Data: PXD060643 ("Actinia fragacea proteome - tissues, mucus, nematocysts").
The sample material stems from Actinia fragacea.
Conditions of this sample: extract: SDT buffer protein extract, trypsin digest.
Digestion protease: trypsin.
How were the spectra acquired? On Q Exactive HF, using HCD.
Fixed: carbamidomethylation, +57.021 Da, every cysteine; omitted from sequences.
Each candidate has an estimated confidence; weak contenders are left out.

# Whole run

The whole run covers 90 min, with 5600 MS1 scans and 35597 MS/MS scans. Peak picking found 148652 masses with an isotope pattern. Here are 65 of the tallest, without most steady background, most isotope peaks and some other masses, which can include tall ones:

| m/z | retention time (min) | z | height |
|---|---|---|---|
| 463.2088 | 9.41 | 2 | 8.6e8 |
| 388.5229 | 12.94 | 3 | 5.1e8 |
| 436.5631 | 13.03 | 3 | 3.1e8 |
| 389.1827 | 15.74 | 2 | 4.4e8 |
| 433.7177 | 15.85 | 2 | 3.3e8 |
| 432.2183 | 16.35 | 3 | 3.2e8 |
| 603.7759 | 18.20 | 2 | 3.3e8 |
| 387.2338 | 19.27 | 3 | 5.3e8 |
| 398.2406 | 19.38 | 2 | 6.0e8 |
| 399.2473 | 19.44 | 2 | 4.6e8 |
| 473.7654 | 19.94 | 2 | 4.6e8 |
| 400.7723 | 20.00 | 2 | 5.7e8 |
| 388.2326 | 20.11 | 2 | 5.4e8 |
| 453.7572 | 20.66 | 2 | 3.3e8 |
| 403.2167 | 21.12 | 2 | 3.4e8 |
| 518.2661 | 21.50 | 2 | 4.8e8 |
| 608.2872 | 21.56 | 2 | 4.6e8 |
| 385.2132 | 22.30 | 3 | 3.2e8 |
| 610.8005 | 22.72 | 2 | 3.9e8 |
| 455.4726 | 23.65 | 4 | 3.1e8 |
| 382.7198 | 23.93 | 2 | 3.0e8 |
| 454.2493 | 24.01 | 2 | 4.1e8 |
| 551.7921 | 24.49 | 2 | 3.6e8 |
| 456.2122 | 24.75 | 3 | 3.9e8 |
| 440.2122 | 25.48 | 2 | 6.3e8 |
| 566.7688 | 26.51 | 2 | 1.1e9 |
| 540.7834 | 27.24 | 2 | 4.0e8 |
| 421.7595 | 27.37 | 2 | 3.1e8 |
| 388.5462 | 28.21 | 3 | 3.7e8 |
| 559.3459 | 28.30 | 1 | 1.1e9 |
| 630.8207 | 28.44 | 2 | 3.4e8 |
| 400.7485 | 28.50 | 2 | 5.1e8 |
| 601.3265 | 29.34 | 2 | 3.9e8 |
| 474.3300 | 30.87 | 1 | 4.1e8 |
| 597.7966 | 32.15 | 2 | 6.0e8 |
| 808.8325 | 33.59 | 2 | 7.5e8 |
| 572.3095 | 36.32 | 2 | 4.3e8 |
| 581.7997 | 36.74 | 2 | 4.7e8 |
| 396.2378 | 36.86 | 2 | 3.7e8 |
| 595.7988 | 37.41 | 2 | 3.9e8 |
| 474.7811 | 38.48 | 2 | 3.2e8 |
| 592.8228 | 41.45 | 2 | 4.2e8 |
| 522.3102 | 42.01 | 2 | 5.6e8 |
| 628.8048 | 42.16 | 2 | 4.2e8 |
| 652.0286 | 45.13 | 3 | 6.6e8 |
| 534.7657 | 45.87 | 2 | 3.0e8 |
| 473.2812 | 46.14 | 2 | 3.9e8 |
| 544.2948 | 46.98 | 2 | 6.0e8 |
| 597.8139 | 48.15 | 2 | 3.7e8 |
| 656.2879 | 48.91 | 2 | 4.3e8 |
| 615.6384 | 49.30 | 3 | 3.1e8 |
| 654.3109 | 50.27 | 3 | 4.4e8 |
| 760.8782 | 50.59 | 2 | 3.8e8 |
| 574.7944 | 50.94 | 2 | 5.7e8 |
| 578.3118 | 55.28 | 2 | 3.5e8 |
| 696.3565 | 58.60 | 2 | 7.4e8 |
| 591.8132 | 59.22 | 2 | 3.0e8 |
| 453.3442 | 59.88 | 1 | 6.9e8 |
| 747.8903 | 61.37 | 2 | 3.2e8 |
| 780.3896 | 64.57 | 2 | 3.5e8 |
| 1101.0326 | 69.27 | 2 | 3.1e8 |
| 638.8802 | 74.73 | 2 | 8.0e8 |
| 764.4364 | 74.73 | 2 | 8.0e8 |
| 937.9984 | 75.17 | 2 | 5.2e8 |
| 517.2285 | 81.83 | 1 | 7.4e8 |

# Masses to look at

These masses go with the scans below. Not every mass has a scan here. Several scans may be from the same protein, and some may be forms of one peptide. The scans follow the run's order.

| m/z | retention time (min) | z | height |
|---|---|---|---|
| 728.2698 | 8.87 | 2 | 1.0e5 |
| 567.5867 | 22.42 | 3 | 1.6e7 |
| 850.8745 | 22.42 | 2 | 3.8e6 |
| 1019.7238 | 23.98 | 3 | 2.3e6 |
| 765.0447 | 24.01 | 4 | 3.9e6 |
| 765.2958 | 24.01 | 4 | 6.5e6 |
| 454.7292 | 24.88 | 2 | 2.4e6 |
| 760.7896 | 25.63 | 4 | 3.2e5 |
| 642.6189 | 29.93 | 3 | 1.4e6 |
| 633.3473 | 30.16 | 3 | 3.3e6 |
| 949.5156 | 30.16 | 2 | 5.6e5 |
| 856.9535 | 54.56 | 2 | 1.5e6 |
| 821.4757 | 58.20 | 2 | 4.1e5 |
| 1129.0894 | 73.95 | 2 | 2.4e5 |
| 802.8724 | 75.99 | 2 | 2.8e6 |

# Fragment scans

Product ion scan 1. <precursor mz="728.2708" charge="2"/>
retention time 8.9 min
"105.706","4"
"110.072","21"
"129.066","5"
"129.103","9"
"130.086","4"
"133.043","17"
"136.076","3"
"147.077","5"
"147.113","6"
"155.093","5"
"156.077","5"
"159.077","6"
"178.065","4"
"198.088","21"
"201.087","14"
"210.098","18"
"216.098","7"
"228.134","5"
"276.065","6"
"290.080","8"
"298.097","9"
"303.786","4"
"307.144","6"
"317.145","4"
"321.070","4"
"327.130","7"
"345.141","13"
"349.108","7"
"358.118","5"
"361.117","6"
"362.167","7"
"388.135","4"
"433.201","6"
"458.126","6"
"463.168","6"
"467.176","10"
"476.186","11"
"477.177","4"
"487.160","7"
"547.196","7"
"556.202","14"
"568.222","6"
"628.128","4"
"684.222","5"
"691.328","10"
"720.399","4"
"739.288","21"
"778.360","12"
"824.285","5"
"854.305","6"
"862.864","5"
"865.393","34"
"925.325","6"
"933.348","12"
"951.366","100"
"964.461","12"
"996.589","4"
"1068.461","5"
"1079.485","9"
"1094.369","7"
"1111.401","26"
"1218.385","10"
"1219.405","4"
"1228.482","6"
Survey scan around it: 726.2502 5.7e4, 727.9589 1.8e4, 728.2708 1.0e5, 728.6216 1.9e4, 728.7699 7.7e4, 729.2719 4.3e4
Match: GSAECPDGNTCCK
How sure: 99%
Fragment ions: 129.103 -> y1-H2O, 130.086 -> y1-NH3, 133.043 -> immonium C(cam), 147.113 -> y1, 159.077 -> SA internal, 198.088 -> b3-H2O, 201.087 -> AE internal, 216.098 -> b3, 290.080 -> EC internal, 307.144 -> y2, 317.145 -> a4, 321.070 -> CC internal, 327.130 -> b4-H2O, 345.141 -> b4, 361.117 -> AEC internal, 467.176 -> y3, 476.186 -> y8++, 487.160 -> b5-H2O, 547.196 -> y9-H2O++, 556.202 -> y9++, 568.222 -> y4, 739.288 -> y6, 854.305 -> y7, 933.348 -> y8-H2O, 951.366 -> y8, 1094.369 -> y9-NH3, 1111.401 -> y9

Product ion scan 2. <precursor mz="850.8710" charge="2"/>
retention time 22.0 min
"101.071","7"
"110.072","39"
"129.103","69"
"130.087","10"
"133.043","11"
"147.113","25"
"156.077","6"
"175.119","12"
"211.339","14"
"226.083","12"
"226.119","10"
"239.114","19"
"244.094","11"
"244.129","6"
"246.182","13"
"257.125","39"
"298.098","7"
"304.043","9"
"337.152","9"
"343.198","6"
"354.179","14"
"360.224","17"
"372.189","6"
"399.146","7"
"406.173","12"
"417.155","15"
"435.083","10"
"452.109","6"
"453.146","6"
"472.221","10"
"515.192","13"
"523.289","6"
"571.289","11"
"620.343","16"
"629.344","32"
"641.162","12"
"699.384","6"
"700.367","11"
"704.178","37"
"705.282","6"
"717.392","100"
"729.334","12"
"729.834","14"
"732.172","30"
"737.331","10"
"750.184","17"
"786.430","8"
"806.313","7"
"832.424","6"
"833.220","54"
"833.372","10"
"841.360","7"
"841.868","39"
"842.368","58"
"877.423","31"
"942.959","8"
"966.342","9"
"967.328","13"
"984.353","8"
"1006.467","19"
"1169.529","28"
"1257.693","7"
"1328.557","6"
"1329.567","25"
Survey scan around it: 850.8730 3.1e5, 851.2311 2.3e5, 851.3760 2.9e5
Match: QDKCYECPPYNVK
How sure: 75%
Fragment ions: 101.071 -> a1, 129.103 -> y1-H2O, 130.087 -> y1-NH3, 133.043 -> immonium C(cam), 147.113 -> y1, 226.083 -> b2-H2O, 244.094 -> b2, 244.129 -> DK internal, 246.182 -> y2, 343.198 -> y3-NH3, 354.179 -> b3-H2O, 360.224 -> y3, 372.189 -> b3, 453.146 -> CYE internal, 472.221 -> PPYN internal, 515.192 -> b4-NH3, 523.289 -> y4, 571.289 -> PPYNV internal, 620.343 -> y5, 700.367 -> y6-NH3, 717.392 -> y6, 729.334 -> y11++, 729.834 -> y11++ isotope, 806.313 -> b6-H2O, 841.868 -> parent-H2O++, 842.368 -> parent-NH3++, 877.423 -> y7, 966.342 -> b7-H2O, 967.328 -> b7-NH3, 984.353 -> b7, 1006.467 -> y8, 1169.529 -> y9, 1329.567 -> y10

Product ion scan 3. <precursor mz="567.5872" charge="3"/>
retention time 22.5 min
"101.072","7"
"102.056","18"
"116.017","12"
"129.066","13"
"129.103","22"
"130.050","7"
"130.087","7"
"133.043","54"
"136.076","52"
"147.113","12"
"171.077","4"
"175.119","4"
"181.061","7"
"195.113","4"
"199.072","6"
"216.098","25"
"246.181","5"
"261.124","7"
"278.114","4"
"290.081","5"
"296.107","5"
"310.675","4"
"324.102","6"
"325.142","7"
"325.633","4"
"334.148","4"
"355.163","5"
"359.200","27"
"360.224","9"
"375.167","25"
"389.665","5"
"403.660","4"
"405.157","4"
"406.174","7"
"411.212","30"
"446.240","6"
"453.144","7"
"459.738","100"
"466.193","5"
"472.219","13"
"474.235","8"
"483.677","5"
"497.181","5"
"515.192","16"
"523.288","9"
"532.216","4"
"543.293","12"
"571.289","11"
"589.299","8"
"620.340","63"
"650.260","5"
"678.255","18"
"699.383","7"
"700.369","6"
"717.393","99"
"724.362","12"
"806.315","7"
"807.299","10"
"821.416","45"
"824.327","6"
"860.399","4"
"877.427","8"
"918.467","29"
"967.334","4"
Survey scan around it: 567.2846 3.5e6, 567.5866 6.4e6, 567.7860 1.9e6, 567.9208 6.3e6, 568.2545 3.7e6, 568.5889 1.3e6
Match: QDKCYECPPYNVK
How sure: 75%
Fragment ions: 101.072 -> a1, 102.056 -> immonium E, 129.103 -> y1-H2O, 130.087 -> y1-NH3, 133.043 -> immonium C(cam), 136.076 -> immonium Y, 147.113 -> y1, 195.113 -> PP internal, 216.098 -> a2, 246.181 -> y2, 261.124 -> PY internal, 278.114 -> YN internal, 290.081 -> EC internal, 296.107 -> CY-CO internal, 310.675 -> y5++, 324.102 -> CY internal, 355.163 -> b3-NH3, 359.200 -> y6++, 360.224 -> y3, 375.167 -> PYN internal, 403.660 -> b6-H2O++, 453.144 -> CYE internal, 472.219 -> PPYN internal, 474.235 -> PYNV internal, 483.677 -> b7-H2O++, 515.192 -> b4-NH3, 523.288 -> y4, 532.216 -> b4, 571.289 -> PPYNV internal, 620.340 -> y5, 678.255 -> b5-NH3, 700.369 -> y6-NH3, 717.393 -> y6, 806.315 -> b6-H2O, 807.299 -> b6-NH3, 824.327 -> b6, 860.399 -> y7-NH3, 877.427 -> y7, 967.334 -> b7-NH3

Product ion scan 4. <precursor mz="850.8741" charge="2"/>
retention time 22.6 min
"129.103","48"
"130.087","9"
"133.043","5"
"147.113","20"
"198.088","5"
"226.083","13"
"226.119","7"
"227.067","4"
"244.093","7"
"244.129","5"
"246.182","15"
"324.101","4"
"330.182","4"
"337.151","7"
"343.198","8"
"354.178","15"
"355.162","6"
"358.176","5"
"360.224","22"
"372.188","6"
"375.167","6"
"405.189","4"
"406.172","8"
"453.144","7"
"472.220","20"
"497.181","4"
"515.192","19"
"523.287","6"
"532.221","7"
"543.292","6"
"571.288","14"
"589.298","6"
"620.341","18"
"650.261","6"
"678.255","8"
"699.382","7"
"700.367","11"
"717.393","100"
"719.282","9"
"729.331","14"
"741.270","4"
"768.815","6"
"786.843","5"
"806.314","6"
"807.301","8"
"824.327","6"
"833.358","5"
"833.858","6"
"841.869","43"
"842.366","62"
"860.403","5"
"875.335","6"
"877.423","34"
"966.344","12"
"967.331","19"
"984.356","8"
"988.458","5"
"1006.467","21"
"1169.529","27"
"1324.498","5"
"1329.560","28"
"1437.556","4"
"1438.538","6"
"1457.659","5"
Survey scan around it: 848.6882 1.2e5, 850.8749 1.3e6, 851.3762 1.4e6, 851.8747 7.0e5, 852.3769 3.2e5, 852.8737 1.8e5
Match: QDKCYECPPYNVK
How sure: 75%
Fragment ions: 129.103 -> y1-H2O, 130.087 -> y1-NH3, 133.043 -> immonium C(cam), 147.113 -> y1, 226.083 -> b2-H2O, 227.067 -> b2-NH3, 244.093 -> b2, 244.129 -> DK internal, 246.182 -> y2, 324.101 -> CY internal, 343.198 -> y3-NH3, 354.178 -> b3-H2O, 355.162 -> b3-NH3, 358.176 -> PPY internal, 360.224 -> y3, 372.188 -> b3, 375.167 -> PYN internal, 453.144 -> CYE internal, 472.220 -> PPYN internal, 515.192 -> b4-NH3, 523.287 -> y4, 532.221 -> b4, 571.288 -> PPYNV internal, 620.341 -> y5, 678.255 -> b5-NH3, 700.367 -> y6-NH3, 717.393 -> y6, 719.282 -> b11-H2O++, 729.331 -> y11++, 768.815 -> b12-H2O++, 786.843 -> y12++, 806.314 -> b6-H2O, 807.301 -> b6-NH3, 824.327 -> b6, 841.869 -> parent-H2O++, 842.366 -> parent-NH3++, 860.403 -> y7-NH3, 877.423 -> y7, 966.344 -> b7-H2O, 967.331 -> b7-NH3, 984.356 -> b7, 988.458 -> y8-H2O, 1006.467 -> y8, 1169.529 -> y9, 1324.498 -> b10-NH3, 1329.560 -> y10, 1437.556 -> b11-H2O, 1438.538 -> b11-NH3, 1457.659 -> y11

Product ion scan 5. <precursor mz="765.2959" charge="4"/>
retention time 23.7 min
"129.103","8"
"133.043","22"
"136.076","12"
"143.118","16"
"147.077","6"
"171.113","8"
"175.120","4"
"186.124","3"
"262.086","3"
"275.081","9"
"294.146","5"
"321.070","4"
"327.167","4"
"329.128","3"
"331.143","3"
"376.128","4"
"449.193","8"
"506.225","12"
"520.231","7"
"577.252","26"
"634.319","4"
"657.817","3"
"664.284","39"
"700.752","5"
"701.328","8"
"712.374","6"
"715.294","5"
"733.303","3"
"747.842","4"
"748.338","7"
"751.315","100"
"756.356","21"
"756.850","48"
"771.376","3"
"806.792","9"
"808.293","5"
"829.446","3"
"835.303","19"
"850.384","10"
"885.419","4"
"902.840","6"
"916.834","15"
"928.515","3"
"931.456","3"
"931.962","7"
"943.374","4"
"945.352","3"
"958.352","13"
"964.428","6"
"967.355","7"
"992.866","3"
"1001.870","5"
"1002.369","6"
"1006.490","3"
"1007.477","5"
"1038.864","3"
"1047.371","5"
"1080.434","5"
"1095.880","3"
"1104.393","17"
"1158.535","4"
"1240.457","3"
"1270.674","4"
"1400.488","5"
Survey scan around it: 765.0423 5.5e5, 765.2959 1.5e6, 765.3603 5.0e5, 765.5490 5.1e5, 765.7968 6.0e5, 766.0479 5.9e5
Match: AVCCSDHIHCCPN[+0.9840]GYTCDVSSGACNR
How sure: 95%
Fragment ions: 133.043 -> immonium C(cam), 136.076 -> immonium Y, 143.118 -> a2, 171.113 -> b2, 175.120 -> y1, 262.086 -> TC internal, 275.081 -> CN internal, 321.070 -> CC internal, 331.143 -> b3, 376.128 -> SGAC internal, 449.193 -> y3, 520.231 -> y4, 577.252 -> y5, 664.284 -> y6, 700.752 -> b11++, 733.303 -> y7-H2O, 751.315 -> y7, 806.792 -> b13++, 835.303 -> b14++, 850.384 -> y8, 916.834 -> b15++, 943.374 -> b8, 958.352 -> b16-H2O++, 967.355 -> b16++, 1038.864 -> b17-NH3++, 1047.371 -> b17++, 1080.434 -> b9, 1095.880 -> b18-H2O++, 1240.457 -> b10, 1400.488 -> b11

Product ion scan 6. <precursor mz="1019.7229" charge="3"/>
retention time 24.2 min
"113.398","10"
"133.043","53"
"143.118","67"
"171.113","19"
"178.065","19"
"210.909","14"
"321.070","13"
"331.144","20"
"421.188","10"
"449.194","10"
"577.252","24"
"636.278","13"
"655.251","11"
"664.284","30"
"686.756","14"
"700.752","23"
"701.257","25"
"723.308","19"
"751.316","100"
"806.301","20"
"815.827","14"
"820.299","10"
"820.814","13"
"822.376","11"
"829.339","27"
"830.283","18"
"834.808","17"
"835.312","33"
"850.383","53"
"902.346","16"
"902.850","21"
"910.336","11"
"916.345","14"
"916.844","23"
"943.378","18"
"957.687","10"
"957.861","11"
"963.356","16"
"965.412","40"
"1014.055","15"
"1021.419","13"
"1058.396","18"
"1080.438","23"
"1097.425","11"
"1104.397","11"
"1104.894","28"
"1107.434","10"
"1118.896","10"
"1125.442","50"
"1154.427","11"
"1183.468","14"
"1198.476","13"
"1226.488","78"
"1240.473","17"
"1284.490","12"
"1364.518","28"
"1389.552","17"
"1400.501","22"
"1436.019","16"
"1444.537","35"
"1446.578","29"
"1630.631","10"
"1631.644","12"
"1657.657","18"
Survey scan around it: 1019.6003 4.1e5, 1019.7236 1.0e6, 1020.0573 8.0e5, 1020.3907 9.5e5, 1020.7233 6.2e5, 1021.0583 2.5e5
Compared with scan 5, the neutral mass is about 1.01 Da lighter. Shared peaks include that scan's b10, b11, b11++, y3, y5, y6, y7 and y8. Moved by the same mass, divided by the ion's charge: that scan's b13++ to 806.301, b14++ to 834.808, b15++ to 916.345.
Match: AVCCSDHIHCCPNGYTCDVSSGACNR
How sure: 99%
Fragment ions: 133.043 -> immonium C(cam), 143.118 -> a2, 171.113 -> b2, 321.070 -> CC internal, 331.144 -> b3, 449.194 -> y3, 577.252 -> y5, 664.284 -> y6, 700.752 -> b11++, 701.257 -> b11++ isotope, 751.316 -> y7, 806.301 -> b13++, 829.339 -> y15++, 834.808 -> b14++, 835.312 -> b14++ isotope, 850.383 -> y8, 916.345 -> b15++, 916.844 -> b15++ isotope, 943.378 -> b8, 957.861 -> b16-H2O++, 965.412 -> y9, 1014.055 -> parent-NH3+++, 1080.438 -> b9, 1104.397 -> b18++, 1107.434 -> y10-H2O, 1125.442 -> y10, 1226.488 -> y11, 1240.473 -> b10, 1389.552 -> y12, 1400.501 -> b11, 1446.578 -> y13, 1657.657 -> y15

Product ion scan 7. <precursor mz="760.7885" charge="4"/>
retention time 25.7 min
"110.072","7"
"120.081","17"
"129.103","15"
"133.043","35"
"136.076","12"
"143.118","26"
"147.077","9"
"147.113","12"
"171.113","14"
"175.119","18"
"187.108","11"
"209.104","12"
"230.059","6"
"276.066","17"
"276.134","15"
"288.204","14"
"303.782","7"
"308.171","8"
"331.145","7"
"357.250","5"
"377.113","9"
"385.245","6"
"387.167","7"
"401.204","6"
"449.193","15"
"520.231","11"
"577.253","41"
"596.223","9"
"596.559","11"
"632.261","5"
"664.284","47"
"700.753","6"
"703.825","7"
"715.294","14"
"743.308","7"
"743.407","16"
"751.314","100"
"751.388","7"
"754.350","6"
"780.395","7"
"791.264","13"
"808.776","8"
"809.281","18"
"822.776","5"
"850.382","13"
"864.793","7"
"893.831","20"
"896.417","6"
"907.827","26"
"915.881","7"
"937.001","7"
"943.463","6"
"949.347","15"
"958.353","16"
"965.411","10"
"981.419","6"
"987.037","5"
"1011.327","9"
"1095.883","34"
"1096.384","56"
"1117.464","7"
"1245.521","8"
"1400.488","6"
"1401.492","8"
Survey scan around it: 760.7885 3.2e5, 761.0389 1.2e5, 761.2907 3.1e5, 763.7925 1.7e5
Against scan 6, this peptide measures about 17.02 Da lighter. The peaks in common include scan 6's b11, b11++, y3, y5, y6, y7, y8 and y9. Moved by the same mass, divided by the ion's charge: that scan's b15++ to 907.827, b18++ to 1095.883.
Match: AVCCSDHIHCCPN[-17.0265]GYTCDVSSGACNR
How sure: 70%
Fragment ions: 110.072 -> immonium H, 133.043 -> immonium C(cam), 136.076 -> immonium Y, 143.118 -> a2, 171.113 -> b2, 175.119 -> y1, 187.108 -> VS internal, 276.066 -> CD internal, 331.145 -> b3, 377.113 -> TCD internal, 449.193 -> y3, 520.231 -> y4, 577.253 -> y5, 664.284 -> y6, 700.753 -> b11++, 751.314 -> y7, 850.382 -> y8, 907.827 -> b15++, 949.347 -> b16-H2O++, 958.353 -> b16++, 965.411 -> y9, 1095.883 -> b18++, 1096.384 -> b18++ isotope, 1400.488 -> b11, 1401.492 -> b11 isotope

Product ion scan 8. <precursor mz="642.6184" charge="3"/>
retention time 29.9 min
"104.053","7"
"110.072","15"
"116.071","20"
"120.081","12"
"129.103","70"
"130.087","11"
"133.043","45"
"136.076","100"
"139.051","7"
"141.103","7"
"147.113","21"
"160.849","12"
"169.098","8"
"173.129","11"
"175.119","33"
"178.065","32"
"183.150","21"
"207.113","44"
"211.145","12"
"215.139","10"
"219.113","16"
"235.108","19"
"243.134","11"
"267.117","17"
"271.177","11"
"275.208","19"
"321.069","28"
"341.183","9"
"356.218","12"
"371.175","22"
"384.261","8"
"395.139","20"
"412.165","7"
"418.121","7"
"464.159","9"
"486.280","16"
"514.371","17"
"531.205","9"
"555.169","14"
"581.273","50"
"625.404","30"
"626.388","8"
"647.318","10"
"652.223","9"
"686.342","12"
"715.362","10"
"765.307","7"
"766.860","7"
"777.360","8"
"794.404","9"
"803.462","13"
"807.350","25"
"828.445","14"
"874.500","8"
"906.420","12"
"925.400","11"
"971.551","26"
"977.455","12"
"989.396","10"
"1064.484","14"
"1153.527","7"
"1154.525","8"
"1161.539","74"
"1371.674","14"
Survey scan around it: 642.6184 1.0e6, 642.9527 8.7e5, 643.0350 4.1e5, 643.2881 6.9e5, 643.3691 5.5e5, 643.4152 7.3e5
Match: YACCPLPSAVCCPDKK
How sure: 99%
Fragment ions: 129.103 -> y1-H2O, 130.087 -> y1-NH3, 133.043 -> immonium C(cam), 136.076 -> immonium Y, 147.113 -> y1, 183.150 -> PL-CO internal, 207.113 -> a2, 211.145 -> PL internal, 235.108 -> b2, 275.208 -> y2, 321.069 -> CC internal, 341.183 -> PDK internal, 371.175 -> CPL internal, 395.139 -> b3, 418.121 -> CCP internal, 531.205 -> CCPL internal, 555.169 -> b4, 581.273 -> y10++, 647.318 -> y5, 652.223 -> b5, 686.342 -> y12++, 765.307 -> b6, 807.350 -> y6, 906.420 -> y7, 977.455 -> y8, 1064.484 -> y9, 1161.539 -> y10, 1371.674 -> y12

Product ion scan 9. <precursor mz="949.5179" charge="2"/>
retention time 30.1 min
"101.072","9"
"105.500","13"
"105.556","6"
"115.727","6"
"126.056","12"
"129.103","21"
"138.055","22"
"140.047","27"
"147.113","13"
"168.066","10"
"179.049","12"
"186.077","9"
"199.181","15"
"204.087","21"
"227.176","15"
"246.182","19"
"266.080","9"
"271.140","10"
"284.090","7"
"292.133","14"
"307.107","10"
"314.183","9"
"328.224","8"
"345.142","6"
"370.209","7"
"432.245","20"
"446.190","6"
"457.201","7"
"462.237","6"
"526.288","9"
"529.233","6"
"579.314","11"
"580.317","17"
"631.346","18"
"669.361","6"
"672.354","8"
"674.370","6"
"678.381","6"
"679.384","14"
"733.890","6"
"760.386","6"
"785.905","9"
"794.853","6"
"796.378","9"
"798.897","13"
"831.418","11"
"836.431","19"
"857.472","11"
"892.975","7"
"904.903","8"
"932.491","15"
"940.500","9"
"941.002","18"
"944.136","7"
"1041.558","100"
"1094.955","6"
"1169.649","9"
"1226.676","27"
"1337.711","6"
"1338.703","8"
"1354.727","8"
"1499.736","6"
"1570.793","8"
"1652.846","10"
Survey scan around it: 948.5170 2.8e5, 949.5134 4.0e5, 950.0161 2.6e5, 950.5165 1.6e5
Match: LLTSEQGKPLAEAQGEVK
How sure: 99%
Fragment ions: 101.072 -> immonium Q, 129.103 -> y1-H2O, 147.113 -> y1, 199.181 -> a2, 227.176 -> b2, 246.182 -> y2, 314.183 -> QGK internal, 328.224 -> b3, 345.142 -> SEQ internal, 432.245 -> y4, 446.190 -> TSEQ internal, 526.288 -> b5-H2O, 631.346 -> y6, 669.361 -> y13-NH3++, 672.354 -> b6, 733.890 -> b14++, 760.386 -> y7, 785.905 -> y15++, 831.418 -> y8, 836.431 -> y16++, 857.472 -> b8, 892.975 -> y17++, 940.500 -> parent-H2O++, 941.002 -> parent-NH3++, 1041.558 -> y10, 1169.649 -> y11, 1226.676 -> y12, 1337.711 -> y13-NH3, 1354.727 -> y13, 1570.793 -> y15, 1652.846 -> b16

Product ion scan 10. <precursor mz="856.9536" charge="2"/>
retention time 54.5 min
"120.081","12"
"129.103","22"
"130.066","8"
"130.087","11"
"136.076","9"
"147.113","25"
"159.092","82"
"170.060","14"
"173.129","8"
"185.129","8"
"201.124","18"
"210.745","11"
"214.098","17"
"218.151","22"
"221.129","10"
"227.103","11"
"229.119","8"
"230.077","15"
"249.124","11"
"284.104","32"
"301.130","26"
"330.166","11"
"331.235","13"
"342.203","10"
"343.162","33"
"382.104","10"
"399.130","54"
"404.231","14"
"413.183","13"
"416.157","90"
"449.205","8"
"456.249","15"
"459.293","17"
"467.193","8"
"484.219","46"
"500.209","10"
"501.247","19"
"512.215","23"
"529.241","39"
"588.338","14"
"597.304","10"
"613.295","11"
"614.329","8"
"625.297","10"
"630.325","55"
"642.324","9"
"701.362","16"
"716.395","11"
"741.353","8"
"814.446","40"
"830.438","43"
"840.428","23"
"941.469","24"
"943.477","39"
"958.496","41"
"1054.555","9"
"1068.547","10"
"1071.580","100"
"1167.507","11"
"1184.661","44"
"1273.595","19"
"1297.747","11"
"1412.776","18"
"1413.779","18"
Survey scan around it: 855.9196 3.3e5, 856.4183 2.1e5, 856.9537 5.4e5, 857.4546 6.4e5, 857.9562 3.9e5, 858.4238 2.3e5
Match: WNDLILQNQEQLAK
How sure: 99%
Fragment ions: 129.103 -> y1-H2O, 130.087 -> y1-NH3, 147.113 -> y1, 159.092 -> immonium W, 185.129 -> LA internal, 201.124 -> y2-NH3, 218.151 -> y2, 229.119 -> DL internal, 230.077 -> ND internal, 284.104 -> b2-NH3, 301.130 -> b2, 331.235 -> y3, 342.203 -> DLI internal, 343.162 -> NDL internal, 399.130 -> b3-NH3, 416.157 -> b3, 456.249 -> NDLI internal, 459.293 -> y4, 500.209 -> QNQE internal, 501.247 -> a4, 512.215 -> b4-NH3, 529.241 -> b4, 588.338 -> y5, 614.329 -> a5, 625.297 -> b5-NH3, 642.324 -> b5, 716.395 -> y6, 830.438 -> y7, 941.469 -> y8-NH3, 958.496 -> y8, 1054.555 -> y9-NH3, 1071.580 -> y9, 1184.661 -> y10, 1297.747 -> y11, 1412.776 -> y12, 1413.779 -> y12 isotope

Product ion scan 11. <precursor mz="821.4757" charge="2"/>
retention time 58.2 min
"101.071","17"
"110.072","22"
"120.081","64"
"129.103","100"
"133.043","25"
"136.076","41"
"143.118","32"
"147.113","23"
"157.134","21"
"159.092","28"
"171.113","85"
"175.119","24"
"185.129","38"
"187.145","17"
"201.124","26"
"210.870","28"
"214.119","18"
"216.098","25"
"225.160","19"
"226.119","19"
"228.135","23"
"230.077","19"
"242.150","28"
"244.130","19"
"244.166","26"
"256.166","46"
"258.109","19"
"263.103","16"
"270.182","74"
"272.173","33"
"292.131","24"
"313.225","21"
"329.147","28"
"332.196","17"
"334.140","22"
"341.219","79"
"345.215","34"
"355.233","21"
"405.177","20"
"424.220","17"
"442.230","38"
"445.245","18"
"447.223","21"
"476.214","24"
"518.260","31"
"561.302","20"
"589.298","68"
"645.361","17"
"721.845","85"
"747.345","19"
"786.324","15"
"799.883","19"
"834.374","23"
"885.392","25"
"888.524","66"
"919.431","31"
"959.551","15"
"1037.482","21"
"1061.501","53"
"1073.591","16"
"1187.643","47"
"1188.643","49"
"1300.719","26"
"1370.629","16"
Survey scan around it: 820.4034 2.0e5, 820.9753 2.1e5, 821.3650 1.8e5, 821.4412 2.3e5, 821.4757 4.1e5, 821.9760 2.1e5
Match: unidentified

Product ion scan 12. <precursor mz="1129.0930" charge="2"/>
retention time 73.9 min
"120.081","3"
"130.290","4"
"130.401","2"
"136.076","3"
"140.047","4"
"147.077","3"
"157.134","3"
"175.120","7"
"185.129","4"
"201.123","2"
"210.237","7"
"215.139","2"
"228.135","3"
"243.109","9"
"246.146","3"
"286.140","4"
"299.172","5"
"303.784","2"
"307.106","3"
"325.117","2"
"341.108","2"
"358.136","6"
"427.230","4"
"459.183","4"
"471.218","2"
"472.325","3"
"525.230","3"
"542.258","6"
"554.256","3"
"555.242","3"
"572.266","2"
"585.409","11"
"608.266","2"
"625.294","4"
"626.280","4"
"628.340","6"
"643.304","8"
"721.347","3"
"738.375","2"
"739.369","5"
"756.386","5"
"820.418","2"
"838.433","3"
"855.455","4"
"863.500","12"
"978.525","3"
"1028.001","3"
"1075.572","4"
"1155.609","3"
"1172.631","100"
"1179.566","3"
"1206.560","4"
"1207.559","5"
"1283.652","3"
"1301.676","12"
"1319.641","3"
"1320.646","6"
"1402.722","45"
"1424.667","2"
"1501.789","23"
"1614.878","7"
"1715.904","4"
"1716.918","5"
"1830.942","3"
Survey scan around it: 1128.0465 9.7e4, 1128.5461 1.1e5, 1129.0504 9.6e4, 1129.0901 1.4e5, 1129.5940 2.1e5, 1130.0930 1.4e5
Match: ALNQDTLVTEPPDYDLALLR
How sure: 99%
Fragment ions: 136.076 -> immonium Y, 157.134 -> a2, 175.120 -> y1, 185.129 -> b2, 201.123 -> VT internal, 215.139 -> TL internal, 228.135 -> LN internal, 243.109 -> NQ internal, 299.172 -> b3, 358.136 -> NQD internal, 427.230 -> b4, 459.183 -> NQDT internal, 471.218 -> LNQD internal, 472.325 -> y4, 525.230 -> b5-NH3, 542.258 -> b5, 585.409 -> y5, 625.294 -> b6-H2O, 626.280 -> b6-NH3, 643.304 -> b6, 738.375 -> b7-H2O, 739.369 -> b7-NH3, 756.386 -> b7, 838.433 -> b8-NH3, 855.455 -> b8, 863.500 -> y7, 978.525 -> y8, 1075.572 -> y9, 1155.609 -> y10-NH3, 1172.631 -> y10, 1283.652 -> y11-H2O, 1301.676 -> y11, 1402.722 -> y12, 1501.789 -> y13, 1614.878 -> y14, 1830.942 -> y16

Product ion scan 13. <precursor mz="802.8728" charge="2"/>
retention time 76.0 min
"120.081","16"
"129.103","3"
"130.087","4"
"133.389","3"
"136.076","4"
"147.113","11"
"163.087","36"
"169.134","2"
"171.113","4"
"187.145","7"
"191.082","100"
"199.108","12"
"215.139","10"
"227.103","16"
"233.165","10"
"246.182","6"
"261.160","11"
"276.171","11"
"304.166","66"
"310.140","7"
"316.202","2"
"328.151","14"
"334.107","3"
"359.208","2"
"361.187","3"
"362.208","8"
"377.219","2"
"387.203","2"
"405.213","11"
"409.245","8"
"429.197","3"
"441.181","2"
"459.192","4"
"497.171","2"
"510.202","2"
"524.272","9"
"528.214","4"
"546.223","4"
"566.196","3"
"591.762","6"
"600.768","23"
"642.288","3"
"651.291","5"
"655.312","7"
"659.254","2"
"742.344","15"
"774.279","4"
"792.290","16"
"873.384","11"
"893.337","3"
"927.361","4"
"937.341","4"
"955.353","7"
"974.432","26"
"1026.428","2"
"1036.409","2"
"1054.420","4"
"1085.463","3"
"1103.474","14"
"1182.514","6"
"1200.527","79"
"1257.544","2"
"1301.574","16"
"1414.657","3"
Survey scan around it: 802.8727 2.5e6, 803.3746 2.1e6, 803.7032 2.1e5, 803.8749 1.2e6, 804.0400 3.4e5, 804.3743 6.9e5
Match: no confident match

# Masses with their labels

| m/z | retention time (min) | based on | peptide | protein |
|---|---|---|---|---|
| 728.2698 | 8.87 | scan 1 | GSAECPDGNTCCK | Progranulin-like (A0A6P8IC93) |
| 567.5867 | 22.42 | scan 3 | QDKCYECPPYNVK (uncertain) | - |
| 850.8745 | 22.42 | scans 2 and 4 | QDKCYECPPYNVK (uncertain) | - |
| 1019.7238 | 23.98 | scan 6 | AVCCSDHIHCCPNGYTCDVSSGACNR | Progranulin-like (A0A6P8IC93) |
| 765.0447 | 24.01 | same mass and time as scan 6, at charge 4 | AVCCSDHIHCCPNGYTCDVSSGACNR | Progranulin-like (A0A6P8IC93) |
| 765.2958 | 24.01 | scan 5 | AVCCSDHIHCCPN[+0.9840]GYTCDVSSGACNR | Progranulin-like (A0A6P8IC93) |
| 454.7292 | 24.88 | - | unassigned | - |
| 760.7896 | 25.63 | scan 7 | AVCCSDHIHCCPN[-17.0265]GYTCDVSSGACNR (uncertain) | Progranulin-like (A0A6P8IC93), if the peptide is right |
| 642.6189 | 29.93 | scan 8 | YACCPLPSAVCCPDKK | Progranulin-like (A0A6P8IC93) |
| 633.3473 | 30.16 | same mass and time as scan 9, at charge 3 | LLTSEQGKPLAEAQGEVK | Succinate-semialdehyde dehydrogenase (A0A6P8IHX6) |
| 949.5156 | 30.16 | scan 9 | LLTSEQGKPLAEAQGEVK | Succinate-semialdehyde dehydrogenase (A0A6P8IHX6) |
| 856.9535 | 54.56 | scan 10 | WNDLILQNQEQLAK | Succinate-semialdehyde dehydrogenase (A0A6P8IHX6) |
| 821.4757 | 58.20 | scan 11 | unassigned | - |
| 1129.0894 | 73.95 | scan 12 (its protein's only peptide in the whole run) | ALNQDTLVTEPPDYDLALLR | Serine protease hepsin-like (A0A6P8IQ33) (rests on one peptide) |
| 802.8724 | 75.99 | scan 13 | unassigned | - |

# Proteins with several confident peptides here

- Scans 1, 5, 6 and 8: 3 peptides of Progranulin-like (LOC116298313, A0A6P8IC93, Actinia tenebrosa). These scans cover residues 128-140, 154-179 and 306-321 of its 437 residues. Scan 7 may belong here too.
- Scans 9 and 10: 2 peptides of Succinate-semialdehyde dehydrogenase (LOC116301406, A0A6P8IHX6, Actinia tenebrosa). These scans cover residues 87-118 of its 497 residues.